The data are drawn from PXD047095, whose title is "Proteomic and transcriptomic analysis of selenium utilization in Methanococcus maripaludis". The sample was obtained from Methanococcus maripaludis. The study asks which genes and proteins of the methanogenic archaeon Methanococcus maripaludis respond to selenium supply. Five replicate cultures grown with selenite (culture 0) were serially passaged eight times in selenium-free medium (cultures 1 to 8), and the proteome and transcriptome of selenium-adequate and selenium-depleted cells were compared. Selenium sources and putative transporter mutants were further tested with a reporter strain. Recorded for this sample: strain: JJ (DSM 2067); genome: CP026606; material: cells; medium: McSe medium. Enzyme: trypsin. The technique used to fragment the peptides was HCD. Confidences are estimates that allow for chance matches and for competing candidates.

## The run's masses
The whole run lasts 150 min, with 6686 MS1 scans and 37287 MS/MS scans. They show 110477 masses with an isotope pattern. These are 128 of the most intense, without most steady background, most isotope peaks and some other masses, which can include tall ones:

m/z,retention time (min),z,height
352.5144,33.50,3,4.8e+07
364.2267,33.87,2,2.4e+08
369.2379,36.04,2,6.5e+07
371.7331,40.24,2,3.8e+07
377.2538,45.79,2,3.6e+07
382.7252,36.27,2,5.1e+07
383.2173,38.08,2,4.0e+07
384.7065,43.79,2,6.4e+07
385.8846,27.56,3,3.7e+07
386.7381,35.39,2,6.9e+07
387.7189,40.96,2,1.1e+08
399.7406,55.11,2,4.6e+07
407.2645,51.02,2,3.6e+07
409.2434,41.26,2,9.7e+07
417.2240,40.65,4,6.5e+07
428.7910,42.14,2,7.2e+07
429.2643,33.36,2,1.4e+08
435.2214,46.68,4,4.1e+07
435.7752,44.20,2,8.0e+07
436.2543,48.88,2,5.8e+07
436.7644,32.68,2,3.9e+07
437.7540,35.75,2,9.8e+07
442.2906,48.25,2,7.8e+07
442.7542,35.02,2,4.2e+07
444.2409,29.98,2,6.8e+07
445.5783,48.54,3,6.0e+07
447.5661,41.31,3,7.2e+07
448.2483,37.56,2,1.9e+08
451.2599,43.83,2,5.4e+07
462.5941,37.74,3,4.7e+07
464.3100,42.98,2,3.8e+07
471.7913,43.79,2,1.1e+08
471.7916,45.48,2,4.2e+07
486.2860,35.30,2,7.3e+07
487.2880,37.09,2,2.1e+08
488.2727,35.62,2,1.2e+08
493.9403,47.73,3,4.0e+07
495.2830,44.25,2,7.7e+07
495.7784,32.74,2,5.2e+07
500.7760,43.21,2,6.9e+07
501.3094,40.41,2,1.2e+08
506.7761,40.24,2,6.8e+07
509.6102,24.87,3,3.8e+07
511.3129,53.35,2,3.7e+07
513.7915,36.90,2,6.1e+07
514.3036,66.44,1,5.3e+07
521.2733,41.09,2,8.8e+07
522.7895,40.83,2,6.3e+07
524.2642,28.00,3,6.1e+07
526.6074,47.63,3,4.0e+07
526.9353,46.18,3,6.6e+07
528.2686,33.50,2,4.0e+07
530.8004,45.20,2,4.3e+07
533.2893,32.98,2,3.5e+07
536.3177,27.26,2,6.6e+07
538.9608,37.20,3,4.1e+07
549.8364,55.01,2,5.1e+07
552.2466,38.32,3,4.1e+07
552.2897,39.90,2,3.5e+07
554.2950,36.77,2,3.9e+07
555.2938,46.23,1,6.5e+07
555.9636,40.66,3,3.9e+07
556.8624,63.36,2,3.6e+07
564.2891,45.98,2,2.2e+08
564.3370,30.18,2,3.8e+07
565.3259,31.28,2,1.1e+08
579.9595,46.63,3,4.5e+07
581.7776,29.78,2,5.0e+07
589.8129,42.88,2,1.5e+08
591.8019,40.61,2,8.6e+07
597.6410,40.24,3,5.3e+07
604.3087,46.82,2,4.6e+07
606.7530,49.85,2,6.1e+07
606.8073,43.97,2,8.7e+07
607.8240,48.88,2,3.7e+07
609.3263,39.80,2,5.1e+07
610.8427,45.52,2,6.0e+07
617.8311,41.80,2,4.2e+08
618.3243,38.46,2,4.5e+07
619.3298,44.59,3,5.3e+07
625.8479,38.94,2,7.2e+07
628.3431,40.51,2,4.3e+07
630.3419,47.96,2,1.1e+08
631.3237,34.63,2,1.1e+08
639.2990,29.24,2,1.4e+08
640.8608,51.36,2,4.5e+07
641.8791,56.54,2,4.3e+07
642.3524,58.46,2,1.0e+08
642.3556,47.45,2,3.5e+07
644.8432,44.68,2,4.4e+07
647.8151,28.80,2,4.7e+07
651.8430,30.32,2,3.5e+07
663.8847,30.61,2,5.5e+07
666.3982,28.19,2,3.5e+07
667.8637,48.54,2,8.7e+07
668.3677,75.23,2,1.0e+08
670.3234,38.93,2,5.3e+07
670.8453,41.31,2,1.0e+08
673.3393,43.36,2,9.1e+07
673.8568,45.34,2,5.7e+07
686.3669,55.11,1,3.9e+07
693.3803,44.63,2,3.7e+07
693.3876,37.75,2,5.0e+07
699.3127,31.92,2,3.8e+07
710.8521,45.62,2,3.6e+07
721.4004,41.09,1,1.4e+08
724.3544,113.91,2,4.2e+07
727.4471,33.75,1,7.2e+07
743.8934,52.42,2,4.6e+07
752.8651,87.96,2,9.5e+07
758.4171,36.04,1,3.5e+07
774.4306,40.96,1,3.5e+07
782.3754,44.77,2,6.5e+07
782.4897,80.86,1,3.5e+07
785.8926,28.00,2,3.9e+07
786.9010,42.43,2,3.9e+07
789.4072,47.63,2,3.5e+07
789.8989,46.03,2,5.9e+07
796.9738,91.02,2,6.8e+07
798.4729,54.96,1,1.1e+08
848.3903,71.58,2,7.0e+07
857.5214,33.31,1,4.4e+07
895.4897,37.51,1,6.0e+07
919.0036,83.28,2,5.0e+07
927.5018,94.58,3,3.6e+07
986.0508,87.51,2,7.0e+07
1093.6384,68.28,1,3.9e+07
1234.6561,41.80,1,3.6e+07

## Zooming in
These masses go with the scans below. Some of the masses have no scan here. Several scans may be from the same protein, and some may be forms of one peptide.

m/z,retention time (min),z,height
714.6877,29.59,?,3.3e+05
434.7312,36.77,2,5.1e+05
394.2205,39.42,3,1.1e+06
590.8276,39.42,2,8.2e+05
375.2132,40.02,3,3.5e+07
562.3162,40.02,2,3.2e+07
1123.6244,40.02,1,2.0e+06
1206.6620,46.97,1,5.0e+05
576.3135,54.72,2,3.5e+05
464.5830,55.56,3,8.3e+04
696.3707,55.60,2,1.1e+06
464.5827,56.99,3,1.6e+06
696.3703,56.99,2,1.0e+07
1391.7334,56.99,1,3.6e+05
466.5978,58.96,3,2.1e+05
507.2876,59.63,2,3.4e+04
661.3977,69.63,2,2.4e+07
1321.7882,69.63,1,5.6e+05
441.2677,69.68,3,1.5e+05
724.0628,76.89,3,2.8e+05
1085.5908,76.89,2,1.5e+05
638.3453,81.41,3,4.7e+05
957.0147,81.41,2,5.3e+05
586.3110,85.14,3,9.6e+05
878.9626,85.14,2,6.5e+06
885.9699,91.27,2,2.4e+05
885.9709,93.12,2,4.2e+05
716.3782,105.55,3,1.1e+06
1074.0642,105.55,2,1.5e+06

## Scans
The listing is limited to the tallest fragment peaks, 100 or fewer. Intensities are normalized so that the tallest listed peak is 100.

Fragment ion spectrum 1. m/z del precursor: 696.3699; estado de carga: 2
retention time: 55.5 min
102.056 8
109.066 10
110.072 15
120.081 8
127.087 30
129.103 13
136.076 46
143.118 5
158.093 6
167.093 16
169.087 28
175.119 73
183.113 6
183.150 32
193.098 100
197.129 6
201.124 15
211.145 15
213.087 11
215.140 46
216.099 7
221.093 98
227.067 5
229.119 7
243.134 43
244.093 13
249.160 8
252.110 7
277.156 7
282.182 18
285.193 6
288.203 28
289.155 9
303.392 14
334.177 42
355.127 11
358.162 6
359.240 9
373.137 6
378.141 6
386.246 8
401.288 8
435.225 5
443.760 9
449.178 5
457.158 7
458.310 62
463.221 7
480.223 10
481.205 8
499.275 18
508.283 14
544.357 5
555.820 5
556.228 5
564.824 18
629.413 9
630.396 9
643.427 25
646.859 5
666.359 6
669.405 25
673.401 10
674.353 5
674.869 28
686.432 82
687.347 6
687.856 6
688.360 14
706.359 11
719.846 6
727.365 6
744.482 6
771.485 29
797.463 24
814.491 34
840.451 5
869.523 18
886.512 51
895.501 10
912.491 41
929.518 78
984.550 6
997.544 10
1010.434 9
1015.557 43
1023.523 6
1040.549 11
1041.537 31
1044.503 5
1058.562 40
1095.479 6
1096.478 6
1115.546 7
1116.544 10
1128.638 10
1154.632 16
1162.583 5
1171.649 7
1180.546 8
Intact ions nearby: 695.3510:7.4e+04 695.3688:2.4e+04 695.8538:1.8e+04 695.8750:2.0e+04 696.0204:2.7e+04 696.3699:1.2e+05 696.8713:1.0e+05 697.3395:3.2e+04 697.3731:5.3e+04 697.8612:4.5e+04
Proposed peptides:
#1 GYLEDQGK(carb)GIIR 90%
Peak identities:
m/z 193.098: a2
m/z 221.093: b2
m/z 686.432: y6
m/z 929.518: y8
m/z 175.119: y1
m/z 458.310: y4
m/z 215.140: int(LE-CO)
m/z 136.076: immonium Y
m/z 243.134: int(LE)
m/z 334.177: b3
m/z 912.491: y8-NH3
m/z 1058.562: y9
m/z 814.491: y7
m/z 1041.537: y9-NH3
m/z 288.203: y2
m/z 669.405: y6-NH3
m/z 797.463: y7-NH3
m/z 244.093: int(DQ)
m/z 355.127: int(EDQ-H2O)
m/z 1040.549: y9-H2O
m/z 629.413: y5
m/z 249.160: int(YL-CO)
m/z 102.056: immonium E
m/z 401.288: y3
m/z 216.099: int(DQ-CO)
m/z 1171.649: y10
m/z 463.221: b4
m/z 277.156: int(YL)
m/z 687.856: prec-NH3++
m/z 358.162: int(LED)
m/z 373.137: int(EDQ)
m/z 158.093: y1-NH3
m/z 435.225: a4

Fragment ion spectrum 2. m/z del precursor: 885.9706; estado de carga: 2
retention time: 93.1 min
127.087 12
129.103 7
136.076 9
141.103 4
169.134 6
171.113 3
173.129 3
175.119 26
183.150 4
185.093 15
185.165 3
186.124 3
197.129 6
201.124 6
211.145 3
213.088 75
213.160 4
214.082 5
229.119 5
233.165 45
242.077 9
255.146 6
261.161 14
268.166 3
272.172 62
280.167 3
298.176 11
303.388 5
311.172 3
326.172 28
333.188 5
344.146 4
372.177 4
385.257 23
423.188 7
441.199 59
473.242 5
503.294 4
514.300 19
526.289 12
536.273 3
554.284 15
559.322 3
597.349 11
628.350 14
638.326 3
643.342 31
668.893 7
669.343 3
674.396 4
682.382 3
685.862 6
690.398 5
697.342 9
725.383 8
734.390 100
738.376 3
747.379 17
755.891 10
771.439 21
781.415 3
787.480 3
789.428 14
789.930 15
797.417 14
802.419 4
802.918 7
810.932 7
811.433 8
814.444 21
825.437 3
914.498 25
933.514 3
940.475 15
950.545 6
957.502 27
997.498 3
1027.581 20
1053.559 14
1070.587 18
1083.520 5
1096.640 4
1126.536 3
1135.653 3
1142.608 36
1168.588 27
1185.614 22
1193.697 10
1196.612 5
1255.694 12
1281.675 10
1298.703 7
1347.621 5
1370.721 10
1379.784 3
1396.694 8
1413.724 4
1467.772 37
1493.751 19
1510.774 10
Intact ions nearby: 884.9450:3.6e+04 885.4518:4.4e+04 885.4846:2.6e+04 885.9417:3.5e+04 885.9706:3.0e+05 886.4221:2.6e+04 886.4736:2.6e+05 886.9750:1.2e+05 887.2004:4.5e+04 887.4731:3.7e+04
Proposed peptides:
#1 FLPDIDLE(cam)KEEIPR 85%
#2 FLPDIDLEK(cam)EEIPR 5%
Localization is not certain.
Peak identities for the leading candidate:
m/z 272.172: y2
m/z 441.199: int(PDID)
m/z 233.165: a2
m/z 643.342: y5
m/z 326.172: int(LPD)
m/z 1168.588: y9-NH3
m/z 957.502: y7
m/z 175.119: y1
m/z 385.257: y3
m/z 1185.614: y9
m/z 814.444: b7
m/z 771.439: y6
m/z 514.300: y4
m/z 1493.751: y12-NH3
m/z 1070.587: y8
m/z 747.379: y12-NH3++
m/z 940.475: y7-NH3
m/z 554.284: int(PDIDL)
m/z 261.161: b2
m/z 1053.559: y8-NH3
m/z 755.891: y12++
m/z 1510.774: y12
m/z 1281.675: y10-NH3
m/z 1396.694: y11-NH3
m/z 1298.703: y10
m/z 255.146: y2-NH3
m/z 473.242: b4
m/z 372.177: int(EEI)
m/z 1413.724: y11
m/z 344.146: int(DID)

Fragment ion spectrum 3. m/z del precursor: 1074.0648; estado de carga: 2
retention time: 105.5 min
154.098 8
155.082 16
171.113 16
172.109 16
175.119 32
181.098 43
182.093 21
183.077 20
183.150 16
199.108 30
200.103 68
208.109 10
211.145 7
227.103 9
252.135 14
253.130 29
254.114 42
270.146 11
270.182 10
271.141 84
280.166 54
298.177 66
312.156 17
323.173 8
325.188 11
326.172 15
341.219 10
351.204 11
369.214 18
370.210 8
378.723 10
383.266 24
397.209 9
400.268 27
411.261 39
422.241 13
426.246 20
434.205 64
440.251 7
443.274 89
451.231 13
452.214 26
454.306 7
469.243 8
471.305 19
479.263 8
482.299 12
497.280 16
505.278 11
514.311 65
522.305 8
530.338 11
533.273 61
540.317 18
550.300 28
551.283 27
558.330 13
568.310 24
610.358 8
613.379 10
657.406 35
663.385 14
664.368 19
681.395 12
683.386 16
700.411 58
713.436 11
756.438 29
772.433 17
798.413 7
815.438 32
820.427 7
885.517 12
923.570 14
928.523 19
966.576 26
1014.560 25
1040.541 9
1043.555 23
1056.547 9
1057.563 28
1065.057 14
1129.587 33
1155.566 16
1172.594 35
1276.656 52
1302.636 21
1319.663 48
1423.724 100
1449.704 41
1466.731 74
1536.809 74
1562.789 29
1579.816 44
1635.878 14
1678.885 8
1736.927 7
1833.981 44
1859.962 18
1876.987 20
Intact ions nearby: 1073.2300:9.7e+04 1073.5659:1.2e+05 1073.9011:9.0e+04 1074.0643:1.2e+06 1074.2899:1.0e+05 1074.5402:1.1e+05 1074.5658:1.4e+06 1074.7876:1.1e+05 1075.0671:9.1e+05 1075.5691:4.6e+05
Proposed peptides:
#1 QAAPTVIFFDEIDSVAPK(carb)R 85%
Peak identities:
m/z 443.274: y3
m/z 271.141: b3
m/z 1466.731: y12
m/z 200.103: b2
m/z 298.177: int(PTV)
m/z 514.311: y4
m/z 700.411: y6
m/z 280.166: int(PTV-H2O)
m/z 1319.663: y11
m/z 1579.816: y13
m/z 181.098: int(PT-H2O)
m/z 254.114: b3-NH3
m/z 1449.704: y12-NH3
m/z 411.261: int(PTVI)
m/z 1172.594: y10
m/z 815.438: y7
m/z 175.119: y1
m/z 199.108: int(PT)
m/z 253.130: b3-H2O
m/z 1562.789: y13-NH3
m/z 1057.563: y9
m/z 550.300: b6-H2O
m/z 551.283: b6-NH3
m/z 452.214: b5-NH3
m/z 568.310: b6
m/z 1302.636: y11-NH3
m/z 182.093: b2-H2O
m/z 183.077: b2-NH3
m/z 426.246: y3-NH3
m/z 1876.987: y16
m/z 664.368: b7-NH3
m/z 928.523: y8
m/z 1859.962: y16-NH3
m/z 369.214: int(APTV)
m/z 540.317: a6
m/z 172.109: a2
m/z 497.280: y4-NH3
m/z 1155.566: y10-NH3
m/z 171.113: int(VA)
m/z 683.386: y6-NH3
m/z 663.385: b7-H2O
m/z 252.135: int(APT-H2O)
m/z 1065.057: prec-H2O++
m/z 558.330: int(PTVIF)
m/z 451.231: b5-H2O
m/z 681.395: b7
m/z 270.146: int(APT)
m/z 613.379: y5
m/z 1040.541: y9-NH3
m/z 469.243: b5
m/z 1678.885: y14
m/z 798.413: y7-NH3

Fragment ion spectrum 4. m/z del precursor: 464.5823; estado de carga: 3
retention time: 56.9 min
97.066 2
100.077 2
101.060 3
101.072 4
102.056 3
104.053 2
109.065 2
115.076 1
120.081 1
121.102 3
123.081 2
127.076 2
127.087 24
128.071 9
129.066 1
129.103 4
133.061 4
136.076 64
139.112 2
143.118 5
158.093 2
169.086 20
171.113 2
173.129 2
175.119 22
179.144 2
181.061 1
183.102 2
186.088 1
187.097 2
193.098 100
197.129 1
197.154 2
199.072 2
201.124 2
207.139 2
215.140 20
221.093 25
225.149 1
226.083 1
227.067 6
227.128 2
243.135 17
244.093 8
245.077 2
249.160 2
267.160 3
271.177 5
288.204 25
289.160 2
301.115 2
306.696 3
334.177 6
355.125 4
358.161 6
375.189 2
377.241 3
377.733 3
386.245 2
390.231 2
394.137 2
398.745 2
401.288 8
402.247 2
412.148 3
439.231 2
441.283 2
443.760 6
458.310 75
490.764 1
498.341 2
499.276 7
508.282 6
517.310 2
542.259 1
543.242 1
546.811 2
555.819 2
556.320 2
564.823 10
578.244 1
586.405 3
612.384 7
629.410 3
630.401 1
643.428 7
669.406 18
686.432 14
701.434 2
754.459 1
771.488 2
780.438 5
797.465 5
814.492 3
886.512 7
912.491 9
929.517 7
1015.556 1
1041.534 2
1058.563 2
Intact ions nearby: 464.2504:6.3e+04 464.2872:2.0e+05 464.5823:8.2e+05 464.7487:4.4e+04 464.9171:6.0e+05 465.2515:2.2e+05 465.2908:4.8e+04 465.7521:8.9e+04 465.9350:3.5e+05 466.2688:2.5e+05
Same neutral mass as scan 1, in a different charge state. Recurring here: scan 1's y2, y3, y4, y5, y6, y7, y8 and y9.
Proposed peptides:
#1 GYLEDQGK(carb)GIIR 90%
Peak identities:
m/z 193.098: a2
m/z 458.310: y4
m/z 136.076: immonium Y
m/z 221.093: b2
m/z 288.204: y2
m/z 175.119: y1
m/z 215.140: int(LE-CO)
m/z 669.406: y6-NH3
m/z 243.135: int(LE)
m/z 686.432: y6
m/z 912.491: y8-NH3
m/z 244.093: int(DQ)
m/z 401.288: y3
m/z 612.384: y5-NH3
m/z 929.517: y8
m/z 227.067: int(ED-H2O)
m/z 358.161: int(LED)
m/z 334.177: b3
m/z 271.177: y2-NH3
m/z 797.465: y7-NH3
m/z 143.118: int(GI-CO)
m/z 101.072: immonium Q
m/z 814.492: y7
m/z 102.056: immonium E
m/z 629.410: y5
m/z 306.696: y5-NH3++
m/z 1041.534: y9-NH3
m/z 245.077: int(ED)
m/z 1058.563: y9
m/z 301.115: int(DQG)
m/z 158.093: y1-NH3
m/z 441.283: y4-NH3
m/z 171.113: int(GI)
m/z 186.088: int(QG)
m/z 578.244: b5

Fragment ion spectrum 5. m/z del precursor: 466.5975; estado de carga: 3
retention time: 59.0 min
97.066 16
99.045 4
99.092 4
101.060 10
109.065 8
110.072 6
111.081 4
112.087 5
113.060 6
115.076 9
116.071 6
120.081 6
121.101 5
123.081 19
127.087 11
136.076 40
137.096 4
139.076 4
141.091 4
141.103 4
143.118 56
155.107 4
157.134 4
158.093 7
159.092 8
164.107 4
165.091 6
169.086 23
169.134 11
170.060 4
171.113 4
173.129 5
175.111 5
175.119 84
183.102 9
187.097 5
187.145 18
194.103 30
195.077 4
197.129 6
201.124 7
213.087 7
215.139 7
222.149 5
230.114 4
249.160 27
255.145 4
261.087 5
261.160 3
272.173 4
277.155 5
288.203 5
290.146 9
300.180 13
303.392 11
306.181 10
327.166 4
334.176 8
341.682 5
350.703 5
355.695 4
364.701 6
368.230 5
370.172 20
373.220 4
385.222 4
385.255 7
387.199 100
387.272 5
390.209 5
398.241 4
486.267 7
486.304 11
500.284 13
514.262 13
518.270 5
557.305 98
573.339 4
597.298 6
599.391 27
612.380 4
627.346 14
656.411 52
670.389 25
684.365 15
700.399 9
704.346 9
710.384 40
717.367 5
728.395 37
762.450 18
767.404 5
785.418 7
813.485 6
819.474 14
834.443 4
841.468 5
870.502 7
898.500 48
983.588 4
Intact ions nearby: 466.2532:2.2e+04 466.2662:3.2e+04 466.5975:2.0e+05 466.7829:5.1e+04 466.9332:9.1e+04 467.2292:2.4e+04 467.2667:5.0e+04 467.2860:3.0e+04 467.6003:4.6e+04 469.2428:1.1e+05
Proposed peptides:
#1 LDREITIGIPDR 75%
#2 LDRELTIGIPDR 20%
Leucine and isoleucine cannot be told apart here.
Peak identities for the leading candidate:
m/z 387.199: y3
m/z 557.305: y5
m/z 175.119: y1
m/z 143.118: int(IG-CO)
m/z 898.500: b8
m/z 710.384: b6-H2O
m/z 728.395: b6
m/z 194.103: y3++
m/z 670.389: y6
m/z 370.172: y3-NH3
m/z 187.145: int(IT-CO)
m/z 627.346: b5
m/z 500.284: y4
m/z 514.262: b4
m/z 290.146: y2
m/z 700.399: a6
m/z 213.087: int(PD)
m/z 158.093: y1-NH3
m/z 486.267: a4
m/z 870.502: a8
m/z 215.139: int(IT)
m/z 201.124: a2
m/z 197.129: int(IT-H2O)
m/z 364.701: b6++
m/z 112.087: immonium R-NH3
m/z 355.695: b6-H2O++
m/z 385.222: b3
m/z 171.113: int(IG)
Probable second peptide in the scan: LYGLITPR (2+), giving y2 272.173, b2 277.155, b3 334.176, y3 373.220, y4 486.304, y5 599.391, y6 656.411, y7 819.474

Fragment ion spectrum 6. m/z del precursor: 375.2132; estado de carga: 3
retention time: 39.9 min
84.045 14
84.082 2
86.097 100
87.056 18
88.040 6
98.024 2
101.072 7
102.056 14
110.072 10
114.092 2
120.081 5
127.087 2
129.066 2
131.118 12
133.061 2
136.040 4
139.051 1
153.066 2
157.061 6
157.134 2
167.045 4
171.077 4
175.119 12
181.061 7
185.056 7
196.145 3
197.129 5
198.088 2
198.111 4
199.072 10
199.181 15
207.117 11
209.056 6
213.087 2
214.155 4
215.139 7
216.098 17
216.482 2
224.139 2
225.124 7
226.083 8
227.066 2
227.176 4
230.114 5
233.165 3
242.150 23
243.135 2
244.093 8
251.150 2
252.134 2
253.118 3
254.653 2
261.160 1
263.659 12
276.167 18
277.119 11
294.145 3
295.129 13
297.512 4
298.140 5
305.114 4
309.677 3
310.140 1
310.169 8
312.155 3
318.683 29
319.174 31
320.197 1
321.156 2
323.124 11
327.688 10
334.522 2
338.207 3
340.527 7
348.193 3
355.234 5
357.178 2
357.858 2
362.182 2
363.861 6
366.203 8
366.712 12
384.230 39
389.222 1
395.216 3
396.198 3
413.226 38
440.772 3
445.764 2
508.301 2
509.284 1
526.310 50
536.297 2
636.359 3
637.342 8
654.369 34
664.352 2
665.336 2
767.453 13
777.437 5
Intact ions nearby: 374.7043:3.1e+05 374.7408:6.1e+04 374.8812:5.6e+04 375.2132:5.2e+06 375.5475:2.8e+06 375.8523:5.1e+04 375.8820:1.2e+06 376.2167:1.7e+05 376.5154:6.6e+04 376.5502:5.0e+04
Proposed peptides:
#1 NEILQIHTR 99%
Peak identities:
m/z 86.097: immonium L/I
m/z 526.310: y4
m/z 384.230: y6++
m/z 413.226: y3
m/z 654.369: y5
m/z 319.174: y5-NH3++
m/z 318.683: y5-H2O++
m/z 242.150: int(LQ)
m/z 87.056: a1
m/z 276.167: y2
m/z 216.098: a2
m/z 199.181: int(IL-CO)
m/z 84.045: immonium E-H2O
m/z 102.056: immonium E
m/z 767.453: y6
m/z 175.119: y1
m/z 263.659: y4++
m/z 207.117: y3++
m/z 327.688: y5++
m/z 110.072: immonium H
m/z 226.083: b2-H2O
m/z 244.093: b2
m/z 637.342: y5-NH3
m/z 215.139: int(EI-CO)
m/z 225.124: int(EI-H2O)
m/z 101.072: immonium Q
m/z 355.234: int(ILQ)
m/z 227.176: int(IL)
m/z 214.155: int(LQ-CO)
m/z 198.111: y3-H2O++
m/z 440.772: y7++
m/z 395.216: y3-H2O
m/z 636.359: y5-H2O
m/z 396.198: y3-NH3
m/z 508.301: y4-H2O
m/z 243.135: int(EI)
m/z 251.150: int(IH)
m/z 254.653: y4-H2O++
m/z 227.066: b2-NH3
m/z 357.178: b3
m/z 509.284: y4-NH3

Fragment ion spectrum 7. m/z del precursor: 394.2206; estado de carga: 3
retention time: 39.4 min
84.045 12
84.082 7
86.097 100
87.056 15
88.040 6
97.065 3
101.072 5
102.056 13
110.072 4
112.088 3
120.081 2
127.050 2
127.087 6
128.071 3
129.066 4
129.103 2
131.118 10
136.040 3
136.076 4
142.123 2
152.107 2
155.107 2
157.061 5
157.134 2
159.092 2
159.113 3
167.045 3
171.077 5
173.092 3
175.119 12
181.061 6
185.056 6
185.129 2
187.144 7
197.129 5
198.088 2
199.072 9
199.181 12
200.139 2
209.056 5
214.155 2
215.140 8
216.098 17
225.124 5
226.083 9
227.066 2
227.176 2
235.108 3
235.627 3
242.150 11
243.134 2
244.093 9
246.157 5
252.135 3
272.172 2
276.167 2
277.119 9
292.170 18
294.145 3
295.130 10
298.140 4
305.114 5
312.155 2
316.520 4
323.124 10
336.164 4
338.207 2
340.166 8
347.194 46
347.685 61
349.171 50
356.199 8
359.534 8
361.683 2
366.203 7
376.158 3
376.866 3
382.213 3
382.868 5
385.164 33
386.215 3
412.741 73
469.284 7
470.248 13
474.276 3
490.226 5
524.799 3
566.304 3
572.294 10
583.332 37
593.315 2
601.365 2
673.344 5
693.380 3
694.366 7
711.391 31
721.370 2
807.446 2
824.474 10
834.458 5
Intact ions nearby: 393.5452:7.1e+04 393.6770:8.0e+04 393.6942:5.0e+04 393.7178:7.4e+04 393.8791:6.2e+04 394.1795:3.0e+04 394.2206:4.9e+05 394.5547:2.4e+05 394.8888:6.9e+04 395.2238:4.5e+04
Compared with scan 6, this peptide measures about 57.02 Da heavier. The peaks in common include scan 6's b2, y1 and y2. Moved by the same mass, divided by the ion's charge: that scan's y3 to 470.248, y3++ to 235.627, y4 to 583.332, y4++ to 292.170, y5++ to 356.199.
Proposed peptides:
#1 NEILQIH(cam)TR 90%
Peak identities:
m/z 86.097: immonium L/I
m/z 412.741: y6++
m/z 347.685: y5-NH3++
m/z 347.194: y5-H2O++
m/z 583.332: y4
m/z 292.170: y4++
m/z 216.098: a2
m/z 87.056: a1
m/z 102.056: immonium E
m/z 470.248: y3
m/z 84.045: immonium E-H2O
m/z 175.119: y1
m/z 199.181: int(IL-CO)
m/z 242.150: int(LQ)
m/z 824.474: y6
m/z 244.093: b2
m/z 226.083: b2-H2O
m/z 215.140: int(EI-CO)
m/z 356.199: y5++
m/z 469.284: y7++
m/z 225.124: int(EI-H2O)
m/z 101.072: immonium Q
m/z 110.072: immonium H
m/z 524.799: y8-H2O++
m/z 112.088: immonium R-NH3
m/z 566.304: y4-NH3
m/z 235.627: y3++
m/z 243.134: int(EI)
m/z 227.176: int(IL)
m/z 276.167: y2
m/z 214.155: int(LQ-CO)
m/z 227.066: b2-NH3
m/z 807.446: y6-NH3

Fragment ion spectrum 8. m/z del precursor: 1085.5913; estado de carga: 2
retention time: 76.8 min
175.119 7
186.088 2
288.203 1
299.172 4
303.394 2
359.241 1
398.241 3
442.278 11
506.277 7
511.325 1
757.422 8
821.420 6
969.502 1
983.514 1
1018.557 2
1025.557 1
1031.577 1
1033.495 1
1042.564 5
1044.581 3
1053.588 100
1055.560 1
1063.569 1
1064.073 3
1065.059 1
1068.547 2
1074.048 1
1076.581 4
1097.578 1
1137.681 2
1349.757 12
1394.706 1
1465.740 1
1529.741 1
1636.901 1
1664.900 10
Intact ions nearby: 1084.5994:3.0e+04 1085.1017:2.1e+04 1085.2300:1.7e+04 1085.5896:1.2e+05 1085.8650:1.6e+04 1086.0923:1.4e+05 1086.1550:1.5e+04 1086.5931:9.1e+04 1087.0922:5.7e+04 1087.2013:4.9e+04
Proposed peptides:
#1 GQLVILAATNRPDSIDM(ox)ALR 99%
Peak identities:
m/z 1053.588: prec-CH4SO++
m/z 1349.757: b13
m/z 442.278: y4-CH4SO
m/z 1664.900: b16
m/z 757.422: y7-CH4SO
m/z 175.119: y1
m/z 506.277: y4
m/z 821.420: y7
m/z 299.172: b3
m/z 1076.581: prec-H2O++
m/z 398.241: b4
m/z 186.088: b2
m/z 1137.681: b11
m/z 1033.495: y9
m/z 359.241: y3
m/z 969.502: y9-CH4SO
m/z 1636.901: a16
m/z 288.203: y2
m/z 1529.741: y14-NH3
m/z 511.325: b5

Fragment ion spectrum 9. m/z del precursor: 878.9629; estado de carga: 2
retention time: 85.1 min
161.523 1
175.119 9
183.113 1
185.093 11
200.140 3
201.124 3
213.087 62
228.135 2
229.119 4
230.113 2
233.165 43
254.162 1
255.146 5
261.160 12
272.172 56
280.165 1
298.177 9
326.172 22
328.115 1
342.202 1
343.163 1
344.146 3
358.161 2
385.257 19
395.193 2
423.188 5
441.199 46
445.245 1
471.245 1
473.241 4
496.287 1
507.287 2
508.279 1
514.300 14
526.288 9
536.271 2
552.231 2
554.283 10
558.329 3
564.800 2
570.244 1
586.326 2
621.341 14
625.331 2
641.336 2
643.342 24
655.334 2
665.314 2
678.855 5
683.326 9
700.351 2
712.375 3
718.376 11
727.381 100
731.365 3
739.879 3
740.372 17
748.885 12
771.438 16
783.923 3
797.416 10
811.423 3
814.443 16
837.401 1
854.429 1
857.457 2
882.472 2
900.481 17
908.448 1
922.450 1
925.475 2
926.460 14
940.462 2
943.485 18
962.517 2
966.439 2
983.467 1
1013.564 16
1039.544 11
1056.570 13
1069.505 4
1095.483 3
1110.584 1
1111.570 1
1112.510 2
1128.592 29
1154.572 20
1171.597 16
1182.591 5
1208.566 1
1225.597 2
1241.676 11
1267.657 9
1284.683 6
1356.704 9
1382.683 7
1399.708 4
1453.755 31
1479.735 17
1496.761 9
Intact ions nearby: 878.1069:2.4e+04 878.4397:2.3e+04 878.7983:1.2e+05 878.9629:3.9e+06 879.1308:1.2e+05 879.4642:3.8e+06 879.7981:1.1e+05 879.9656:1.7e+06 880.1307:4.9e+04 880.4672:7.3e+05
Proposed peptides: not identified

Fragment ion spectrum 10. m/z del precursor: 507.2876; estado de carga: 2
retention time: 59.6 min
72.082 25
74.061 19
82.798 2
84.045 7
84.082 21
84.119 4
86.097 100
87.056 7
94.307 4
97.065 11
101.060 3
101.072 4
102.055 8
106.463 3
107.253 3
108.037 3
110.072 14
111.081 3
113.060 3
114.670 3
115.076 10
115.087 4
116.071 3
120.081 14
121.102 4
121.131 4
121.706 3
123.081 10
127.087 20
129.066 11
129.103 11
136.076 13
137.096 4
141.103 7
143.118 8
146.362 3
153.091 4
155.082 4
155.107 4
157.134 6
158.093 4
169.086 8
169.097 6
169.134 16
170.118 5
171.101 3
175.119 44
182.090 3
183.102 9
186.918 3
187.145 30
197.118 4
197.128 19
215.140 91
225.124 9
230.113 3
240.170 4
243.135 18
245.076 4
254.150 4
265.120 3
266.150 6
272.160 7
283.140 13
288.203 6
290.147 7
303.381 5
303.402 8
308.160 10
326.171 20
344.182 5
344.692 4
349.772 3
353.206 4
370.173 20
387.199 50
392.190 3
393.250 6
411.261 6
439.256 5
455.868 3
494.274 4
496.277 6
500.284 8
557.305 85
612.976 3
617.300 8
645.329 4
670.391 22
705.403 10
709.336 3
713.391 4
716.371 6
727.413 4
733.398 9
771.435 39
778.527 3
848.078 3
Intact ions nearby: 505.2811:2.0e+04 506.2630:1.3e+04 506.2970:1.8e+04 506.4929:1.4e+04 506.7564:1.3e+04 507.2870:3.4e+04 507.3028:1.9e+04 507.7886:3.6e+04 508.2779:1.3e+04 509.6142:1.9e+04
Proposed peptides:
#1 EITIGIPDR 75%
#2 ELTIGIPDR 20%
Leucine and isoleucine cannot be told apart here.
Peak identities for the leading candidate:
m/z 86.097: immonium L/I
m/z 215.140: a2
m/z 557.305: y5
m/z 387.199: y3
m/z 175.119: y1
m/z 771.435: y7
m/z 670.391: y6
m/z 326.171: b3-H2O
m/z 370.173: y3-NH3
m/z 74.061: immonium T
m/z 243.135: b2
m/z 225.124: b2-H2O
m/z 500.284: y4
m/z 102.055: a1
m/z 272.160: int(TIG)
m/z 84.045: immonium E-H2O
m/z 290.147: y2
m/z 496.277: b5-H2O
m/z 344.182: b3
m/z 439.256: b4-H2O
m/z 254.150: int(TIG-H2O)
m/z 158.093: y1-NH3

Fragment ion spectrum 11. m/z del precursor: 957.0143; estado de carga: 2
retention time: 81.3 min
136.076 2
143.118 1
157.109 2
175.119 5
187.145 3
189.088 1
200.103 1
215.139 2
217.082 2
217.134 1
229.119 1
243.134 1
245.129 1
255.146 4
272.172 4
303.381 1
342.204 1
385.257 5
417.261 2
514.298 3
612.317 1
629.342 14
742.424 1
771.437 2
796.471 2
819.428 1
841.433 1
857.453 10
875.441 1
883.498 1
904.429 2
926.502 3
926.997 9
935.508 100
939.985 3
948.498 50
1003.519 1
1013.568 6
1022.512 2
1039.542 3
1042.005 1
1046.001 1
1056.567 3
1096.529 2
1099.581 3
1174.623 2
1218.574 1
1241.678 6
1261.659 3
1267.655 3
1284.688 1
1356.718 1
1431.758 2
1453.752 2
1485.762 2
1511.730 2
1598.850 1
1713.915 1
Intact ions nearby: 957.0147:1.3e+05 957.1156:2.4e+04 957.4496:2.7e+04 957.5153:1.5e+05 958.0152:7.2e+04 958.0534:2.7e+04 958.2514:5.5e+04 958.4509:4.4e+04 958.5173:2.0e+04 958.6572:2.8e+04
Relative to scan 2, this peptide measures about 142.09 Da heavier. The peaks in common include that scan's y1, y2, y3 and y4.
Proposed peptides:
#1 RFLPDIDLEK(carb)EEIPR 90%
Peak identities:
m/z 948.498: prec-NH3++
m/z 629.342: b5
m/z 857.453: b7
m/z 175.119: y1
m/z 385.257: y3
m/z 255.146: y2-NH3
m/z 272.172: y2
m/z 514.298: y4
m/z 1099.581: b9
m/z 1267.655: y10-NH3
m/z 1056.567: y8
m/z 1039.542: y8-NH3
m/z 157.109: y1-H2O
m/z 417.261: b3
m/z 1511.730: b12-NH3
m/z 1284.688: y10
m/z 612.317: b5-NH3
m/z 742.424: b6
m/z 342.204: int(IDL)

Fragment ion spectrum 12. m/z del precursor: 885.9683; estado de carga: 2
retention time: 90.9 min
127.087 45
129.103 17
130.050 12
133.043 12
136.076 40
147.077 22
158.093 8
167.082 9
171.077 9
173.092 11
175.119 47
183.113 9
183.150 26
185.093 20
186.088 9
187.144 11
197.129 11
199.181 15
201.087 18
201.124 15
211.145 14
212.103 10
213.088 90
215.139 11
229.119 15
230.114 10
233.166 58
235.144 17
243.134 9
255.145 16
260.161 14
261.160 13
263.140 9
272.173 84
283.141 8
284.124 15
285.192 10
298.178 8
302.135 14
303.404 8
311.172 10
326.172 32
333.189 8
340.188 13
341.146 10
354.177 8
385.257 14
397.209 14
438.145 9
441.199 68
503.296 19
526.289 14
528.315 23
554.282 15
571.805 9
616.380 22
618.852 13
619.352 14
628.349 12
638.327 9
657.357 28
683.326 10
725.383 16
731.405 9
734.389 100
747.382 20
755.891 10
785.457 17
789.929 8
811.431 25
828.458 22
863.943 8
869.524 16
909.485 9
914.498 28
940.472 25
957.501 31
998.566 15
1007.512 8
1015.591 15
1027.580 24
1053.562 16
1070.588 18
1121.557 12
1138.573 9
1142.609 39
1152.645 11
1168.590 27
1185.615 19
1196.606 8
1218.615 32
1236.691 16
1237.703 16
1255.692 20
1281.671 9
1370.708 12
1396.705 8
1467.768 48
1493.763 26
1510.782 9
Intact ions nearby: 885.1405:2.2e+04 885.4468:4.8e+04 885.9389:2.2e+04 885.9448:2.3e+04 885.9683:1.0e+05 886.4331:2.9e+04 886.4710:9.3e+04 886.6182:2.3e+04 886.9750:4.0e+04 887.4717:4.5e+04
Proposed peptides:
#1 FLPDIDLEK(cam)EEIPR 30%
#2 FLPDIDLEKE(cam)EIPR 20%
#3 FLPDIDLEKEE(cam)IPR 20%
Localization is not certain.
Peak identities for the leading candidate:
m/z 272.173: y2
m/z 441.199: int(PDID)
m/z 233.166: a2
m/z 175.119: y1
m/z 326.172: int(LPD)
m/z 957.501: y7
m/z 1168.590: y9-NH3
m/z 1493.763: y12-NH3
m/z 940.472: y7-NH3
m/z 811.431: y6-NH3
m/z 828.458: y6
m/z 747.382: y12-NH3++
m/z 1185.615: y9
m/z 1070.588: y8
m/z 1053.562: y8-NH3
m/z 255.145: y2-NH3
m/z 554.282: int(PDIDL)
m/z 385.257: y3
m/z 340.188: int(EIP)
m/z 261.160: b2
m/z 755.891: y12++
m/z 683.326: int(PDIDLE)
m/z 1510.782: y12
m/z 1281.671: y10-NH3
m/z 1396.705: y11-NH3
m/z 158.093: y1-NH3

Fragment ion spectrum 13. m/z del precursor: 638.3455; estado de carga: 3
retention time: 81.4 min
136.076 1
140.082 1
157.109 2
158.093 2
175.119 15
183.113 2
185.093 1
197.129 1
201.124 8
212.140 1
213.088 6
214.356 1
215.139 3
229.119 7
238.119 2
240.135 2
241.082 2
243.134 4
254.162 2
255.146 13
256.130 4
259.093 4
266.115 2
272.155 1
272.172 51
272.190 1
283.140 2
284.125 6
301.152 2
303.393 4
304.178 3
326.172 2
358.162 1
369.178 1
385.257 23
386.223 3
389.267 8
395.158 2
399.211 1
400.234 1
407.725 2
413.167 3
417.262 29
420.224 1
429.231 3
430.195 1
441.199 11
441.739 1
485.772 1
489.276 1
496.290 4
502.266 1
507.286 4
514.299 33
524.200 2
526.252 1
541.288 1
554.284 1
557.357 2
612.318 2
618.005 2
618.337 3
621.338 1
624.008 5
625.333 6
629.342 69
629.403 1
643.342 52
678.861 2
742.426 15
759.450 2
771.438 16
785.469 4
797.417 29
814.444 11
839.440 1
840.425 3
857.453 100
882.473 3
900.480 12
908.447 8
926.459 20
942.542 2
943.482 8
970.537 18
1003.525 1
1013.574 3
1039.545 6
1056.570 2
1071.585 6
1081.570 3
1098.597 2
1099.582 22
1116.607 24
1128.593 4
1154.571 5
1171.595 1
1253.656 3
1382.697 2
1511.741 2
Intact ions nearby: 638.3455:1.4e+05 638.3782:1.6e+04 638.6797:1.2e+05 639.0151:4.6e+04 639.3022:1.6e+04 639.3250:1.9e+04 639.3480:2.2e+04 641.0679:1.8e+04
The same neutral mass as scan 11, in a different charge state and at about the same time. Recurring here: scan 11's b6, b7, b9, y1, y2, y3, y4 and y8.
Proposed peptides:
#1 RFLPDIDLEK(carb)EEIPR 90%
Peak identities:
m/z 857.453: b7
m/z 629.342: b5
m/z 643.342: y5
m/z 272.172: y2
m/z 514.299: y4
m/z 797.417: y6-NH3
m/z 417.262: b3
m/z 385.257: y3
m/z 1099.582: b9
m/z 926.459: y7-NH3
m/z 970.537: b8
m/z 742.426: b6
m/z 175.119: y1
m/z 255.146: y2-NH3
m/z 814.444: y6
m/z 441.199: int(PDID)
m/z 389.267: a3
m/z 943.482: y7
m/z 201.124: int(DI-CO)
m/z 229.119: int(DI)
m/z 213.088: int(PD)
m/z 1071.585: a9
m/z 1039.545: y8-NH3
m/z 625.333: y5-H2O
m/z 1154.571: y9-NH3
m/z 259.093: int(EE)
m/z 496.290: y4-H2O
m/z 243.134: int(LE)
m/z 215.139: int(LE-CO)
m/z 1253.656: b10-NH3
m/z 840.425: b7-NH3
m/z 304.178: b2
m/z 429.231: b7++
m/z 1081.570: b9-H2O
m/z 241.082: int(EE-H2O)
m/z 283.140: int(EK(carb)-H2O)
m/z 326.172: int(LPD)
m/z 1511.741: b12-NH3
m/z 612.318: b5-NH3
m/z 942.542: a8
m/z 301.152: int(EK(carb))
m/z 158.093: y1-NH3
m/z 407.725: y6++
m/z 157.109: y1-H2O
m/z 254.162: y2-H2O
m/z 1382.697: b11-NH3
m/z 1056.570: y8
m/z 430.195: int(EK(carb)E)
m/z 541.288: b9-H2O++
m/z 420.224: b7-H2O++
m/z 358.162: int(DLE)
m/z 399.211: y6-NH3++
m/z 839.440: b7-H2O
m/z 554.284: int(PDIDL)
m/z 400.234: b3-NH3
m/z 185.093: int(PD-CO)
m/z 485.772: b8++
m/z 1171.595: y9

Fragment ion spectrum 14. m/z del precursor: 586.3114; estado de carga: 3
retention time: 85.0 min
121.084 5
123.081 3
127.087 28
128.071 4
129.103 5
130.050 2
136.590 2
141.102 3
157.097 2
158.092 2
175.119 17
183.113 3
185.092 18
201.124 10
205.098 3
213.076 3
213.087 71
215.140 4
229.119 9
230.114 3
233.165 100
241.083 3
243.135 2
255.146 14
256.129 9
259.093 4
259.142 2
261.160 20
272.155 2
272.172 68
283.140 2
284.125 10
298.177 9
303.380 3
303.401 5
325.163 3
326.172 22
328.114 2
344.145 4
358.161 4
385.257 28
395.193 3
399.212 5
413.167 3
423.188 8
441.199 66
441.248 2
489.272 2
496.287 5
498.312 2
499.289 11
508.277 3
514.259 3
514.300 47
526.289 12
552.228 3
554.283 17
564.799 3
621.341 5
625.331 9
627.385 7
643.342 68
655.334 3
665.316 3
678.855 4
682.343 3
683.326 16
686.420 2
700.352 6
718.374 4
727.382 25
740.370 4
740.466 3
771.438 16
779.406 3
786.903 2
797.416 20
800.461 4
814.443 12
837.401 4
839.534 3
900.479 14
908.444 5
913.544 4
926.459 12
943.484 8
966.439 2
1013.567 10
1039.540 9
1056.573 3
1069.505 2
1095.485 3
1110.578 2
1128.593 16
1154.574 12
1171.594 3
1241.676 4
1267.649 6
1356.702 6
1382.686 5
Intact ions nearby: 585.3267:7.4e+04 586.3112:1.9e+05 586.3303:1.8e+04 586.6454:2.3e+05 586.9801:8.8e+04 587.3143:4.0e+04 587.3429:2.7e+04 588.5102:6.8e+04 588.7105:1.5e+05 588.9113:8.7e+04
Proposed peptides: no confident match

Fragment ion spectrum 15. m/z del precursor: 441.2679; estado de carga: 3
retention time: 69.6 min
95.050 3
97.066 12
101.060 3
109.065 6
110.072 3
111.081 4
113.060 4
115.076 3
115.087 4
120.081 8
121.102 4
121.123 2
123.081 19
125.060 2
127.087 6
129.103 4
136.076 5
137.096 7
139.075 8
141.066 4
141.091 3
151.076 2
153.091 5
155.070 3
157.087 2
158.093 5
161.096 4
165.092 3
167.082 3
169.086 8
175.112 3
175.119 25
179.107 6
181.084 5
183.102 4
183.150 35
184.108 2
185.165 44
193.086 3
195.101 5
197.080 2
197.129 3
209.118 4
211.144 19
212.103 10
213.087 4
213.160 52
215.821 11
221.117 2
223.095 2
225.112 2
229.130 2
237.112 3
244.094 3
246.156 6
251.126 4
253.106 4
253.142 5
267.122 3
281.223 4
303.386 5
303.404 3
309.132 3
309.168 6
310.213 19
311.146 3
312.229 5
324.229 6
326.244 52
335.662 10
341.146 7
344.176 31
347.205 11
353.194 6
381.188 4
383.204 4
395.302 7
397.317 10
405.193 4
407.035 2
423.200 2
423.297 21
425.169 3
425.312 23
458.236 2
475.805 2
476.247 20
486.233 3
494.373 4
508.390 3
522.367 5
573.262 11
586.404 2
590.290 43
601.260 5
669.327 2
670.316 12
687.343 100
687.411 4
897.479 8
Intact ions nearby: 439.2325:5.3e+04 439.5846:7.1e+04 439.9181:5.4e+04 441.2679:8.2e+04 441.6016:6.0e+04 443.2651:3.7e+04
Proposed peptides:
#1 IVLVPIPNETAR 99%
Peak identities:
m/z 687.343: y6
m/z 213.160: b2
m/z 326.244: b3
m/z 185.165: a2
m/z 590.290: y5
m/z 183.150: int(PI-CO)
m/z 344.176: y6++
m/z 175.119: y1
m/z 425.312: b4
m/z 423.297: int(LVPI)
m/z 476.247: y4
m/z 211.144: int(PI)
m/z 310.213: int(LVP)
m/z 670.316: y6-NH3
m/z 347.205: y3
m/z 573.262: y5-NH3
m/z 212.103: int(PN)
m/z 397.317: a4
m/z 335.662: y6-NH3++
m/z 897.479: y8
m/z 341.146: int(PNE)
m/z 246.156: y2
m/z 312.229: int(VLV)
m/z 522.367: b5
m/z 158.093: y1-NH3
m/z 494.373: a5
m/z 197.129: int(VP)
m/z 244.094: int(NE)
m/z 184.108: int(PN-CO)
m/z 229.130: y2-NH3
m/z 458.236: y4-H2O
m/z 669.327: y6-H2O

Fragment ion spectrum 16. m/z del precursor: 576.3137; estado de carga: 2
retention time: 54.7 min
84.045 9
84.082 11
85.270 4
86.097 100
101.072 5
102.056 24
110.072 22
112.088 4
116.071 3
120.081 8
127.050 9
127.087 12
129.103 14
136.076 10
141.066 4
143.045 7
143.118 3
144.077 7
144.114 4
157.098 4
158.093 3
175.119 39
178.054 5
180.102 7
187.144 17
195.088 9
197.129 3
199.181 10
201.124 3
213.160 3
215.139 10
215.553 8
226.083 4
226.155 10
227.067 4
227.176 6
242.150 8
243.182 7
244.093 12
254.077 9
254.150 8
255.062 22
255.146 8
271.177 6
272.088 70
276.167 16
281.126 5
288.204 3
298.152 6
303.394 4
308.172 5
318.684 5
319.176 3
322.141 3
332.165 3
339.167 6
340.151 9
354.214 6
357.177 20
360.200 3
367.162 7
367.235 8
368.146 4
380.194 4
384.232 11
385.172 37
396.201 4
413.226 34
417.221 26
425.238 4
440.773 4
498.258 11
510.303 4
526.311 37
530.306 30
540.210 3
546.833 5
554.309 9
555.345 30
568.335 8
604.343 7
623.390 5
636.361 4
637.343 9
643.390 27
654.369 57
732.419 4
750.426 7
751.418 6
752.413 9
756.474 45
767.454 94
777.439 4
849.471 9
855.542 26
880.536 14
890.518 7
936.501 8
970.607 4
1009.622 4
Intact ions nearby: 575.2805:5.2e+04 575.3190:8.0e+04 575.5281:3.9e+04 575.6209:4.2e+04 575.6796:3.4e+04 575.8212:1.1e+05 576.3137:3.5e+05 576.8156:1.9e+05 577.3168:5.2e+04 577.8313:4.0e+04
Compared with scan 6, this peptide measures about 28.00 Da heavier. The peaks in common include scan 6's y1, y2, y3, y4, y5, y6, y6++ and y7++. Moved by the same mass: that scan's b2 to 272.088, b3 to 385.172.
Proposed peptides:
#1 (fo)-NEILQIHTR 75%
Peak identities:
m/z 86.097: immonium L/I
m/z 767.454: y6
m/z 272.088: b2
m/z 654.369: y5
m/z 175.119: y1
m/z 385.172: b3
m/z 526.311: y4
m/z 413.226: y3
m/z 102.056: immonium E
m/z 110.072: immonium H
m/z 255.062: b2-NH3
m/z 357.177: a3
m/z 276.167: y2
m/z 880.536: y7
m/z 244.093: a2
m/z 498.258: b4
m/z 384.232: y6++
m/z 199.181: int(IL-CO)
m/z 254.077: b2-H2O
m/z 84.045: immonium E-H2O
m/z 637.343: y5-NH3
m/z 255.146: y4-NH3++
m/z 242.150: int(LQ)
m/z 750.426: y6-NH3
m/z 143.045: b1
m/z 367.162: b3-H2O
m/z 227.176: int(IL)
m/z 318.684: y5-H2O++
m/z 101.072: immonium Q
m/z 636.361: y5-H2O
m/z 368.146: b3-NH3
m/z 440.773: y7++
m/z 112.088: immonium R-NH3
m/z 396.201: y3-NH3
m/z 158.093: y1-NH3
m/z 319.176: y5-NH3++

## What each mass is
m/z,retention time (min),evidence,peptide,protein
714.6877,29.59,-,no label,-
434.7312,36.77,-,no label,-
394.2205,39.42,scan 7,NEILQIH(cam)TR,Transitional endoplasmic reticulum ATPase (A0A7J9P876)
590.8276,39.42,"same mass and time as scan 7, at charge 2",NEILQIH(cam)TR,Transitional endoplasmic reticulum ATPase (A0A7J9P876)
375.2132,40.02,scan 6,NEILQIHTR,Transitional endoplasmic reticulum ATPase (A0A7J9P876)
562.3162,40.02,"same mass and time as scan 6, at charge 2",NEILQIHTR,Transitional endoplasmic reticulum ATPase (A0A7J9P876)
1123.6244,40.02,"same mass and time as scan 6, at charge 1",NEILQIHTR,Transitional endoplasmic reticulum ATPase (A0A7J9P876)
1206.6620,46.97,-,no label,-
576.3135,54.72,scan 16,(fo)-NEILQIHTR (uncertain),"Transitional endoplasmic reticulum ATPase (A0A7J9P876), if the peptide is right"
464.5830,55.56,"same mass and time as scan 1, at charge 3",GYLEDQGK(carb)GIIR,Transitional endoplasmic reticulum ATPase (A0A7J9P876)
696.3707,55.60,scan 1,GYLEDQGK(carb)GIIR,Transitional endoplasmic reticulum ATPase (A0A7J9P876)
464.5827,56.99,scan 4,GYLEDQGK(carb)GIIR,Transitional endoplasmic reticulum ATPase (A0A7J9P876)
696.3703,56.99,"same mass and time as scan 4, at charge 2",GYLEDQGK(carb)GIIR,Transitional endoplasmic reticulum ATPase (A0A7J9P876)
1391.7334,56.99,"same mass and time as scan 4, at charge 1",GYLEDQGK(carb)GIIR,Transitional endoplasmic reticulum ATPase (A0A7J9P876)
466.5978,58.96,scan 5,LDREITIGIPDR (I or L uncertain),Transitional endoplasmic reticulum ATPase (A0A7J9P876)
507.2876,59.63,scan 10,EITIGIPDR (I or L uncertain),Transitional endoplasmic reticulum ATPase (A0A7J9P876)
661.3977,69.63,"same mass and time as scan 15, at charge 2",IVLVPIPNETAR,Transitional endoplasmic reticulum ATPase (A0A7J9P876)
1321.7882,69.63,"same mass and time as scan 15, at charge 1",IVLVPIPNETAR,Transitional endoplasmic reticulum ATPase (A0A7J9P876)
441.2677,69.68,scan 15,IVLVPIPNETAR,Transitional endoplasmic reticulum ATPase (A0A7J9P876)
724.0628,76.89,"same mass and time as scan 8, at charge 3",GQLVILAATNRPDSIDM(ox)ALR,Transitional endoplasmic reticulum ATPase (A0A7J9P876)
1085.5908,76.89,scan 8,GQLVILAATNRPDSIDM(ox)ALR,Transitional endoplasmic reticulum ATPase (A0A7J9P876)
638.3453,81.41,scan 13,RFLPDIDLEK(carb)EEIPR,Transitional endoplasmic reticulum ATPase (A0A7J9P876)
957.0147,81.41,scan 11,RFLPDIDLEK(carb)EEIPR,Transitional endoplasmic reticulum ATPase (A0A7J9P876)
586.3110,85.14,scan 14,no label,-
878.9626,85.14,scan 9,no label,-
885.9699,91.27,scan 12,FLPDIDLEK(cam)EEIPR (only a guess),"Transitional endoplasmic reticulum ATPase (A0A7J9P876), if the peptide is right"
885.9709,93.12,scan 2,FLPDIDLE(cam)KEEIPR (site uncertain),Transitional endoplasmic reticulum ATPase (A0A7J9P876)
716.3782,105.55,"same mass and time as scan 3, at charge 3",QAAPTVIFFDEIDSVAPK(carb)R,Transitional endoplasmic reticulum ATPase (A0A7J9P876)
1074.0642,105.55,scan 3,QAAPTVIFFDEIDSVAPK(carb)R,Transitional endoplasmic reticulum ATPase (A0A7J9P876)

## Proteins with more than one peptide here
- Scans 1, 2, 3, 4, 5, 6, 7, 8, 10, 11, 13 and 15: 9 peptides of Transitional endoplasmic reticulum ATPase (HNP88_000152, A0A7J9P876). These scans cover residues 52-63, 312-331, 336-347, 351-359, 455-469, 598-616 and 671-682 of its 788 residues. Scans 12 and 16 may belong here too.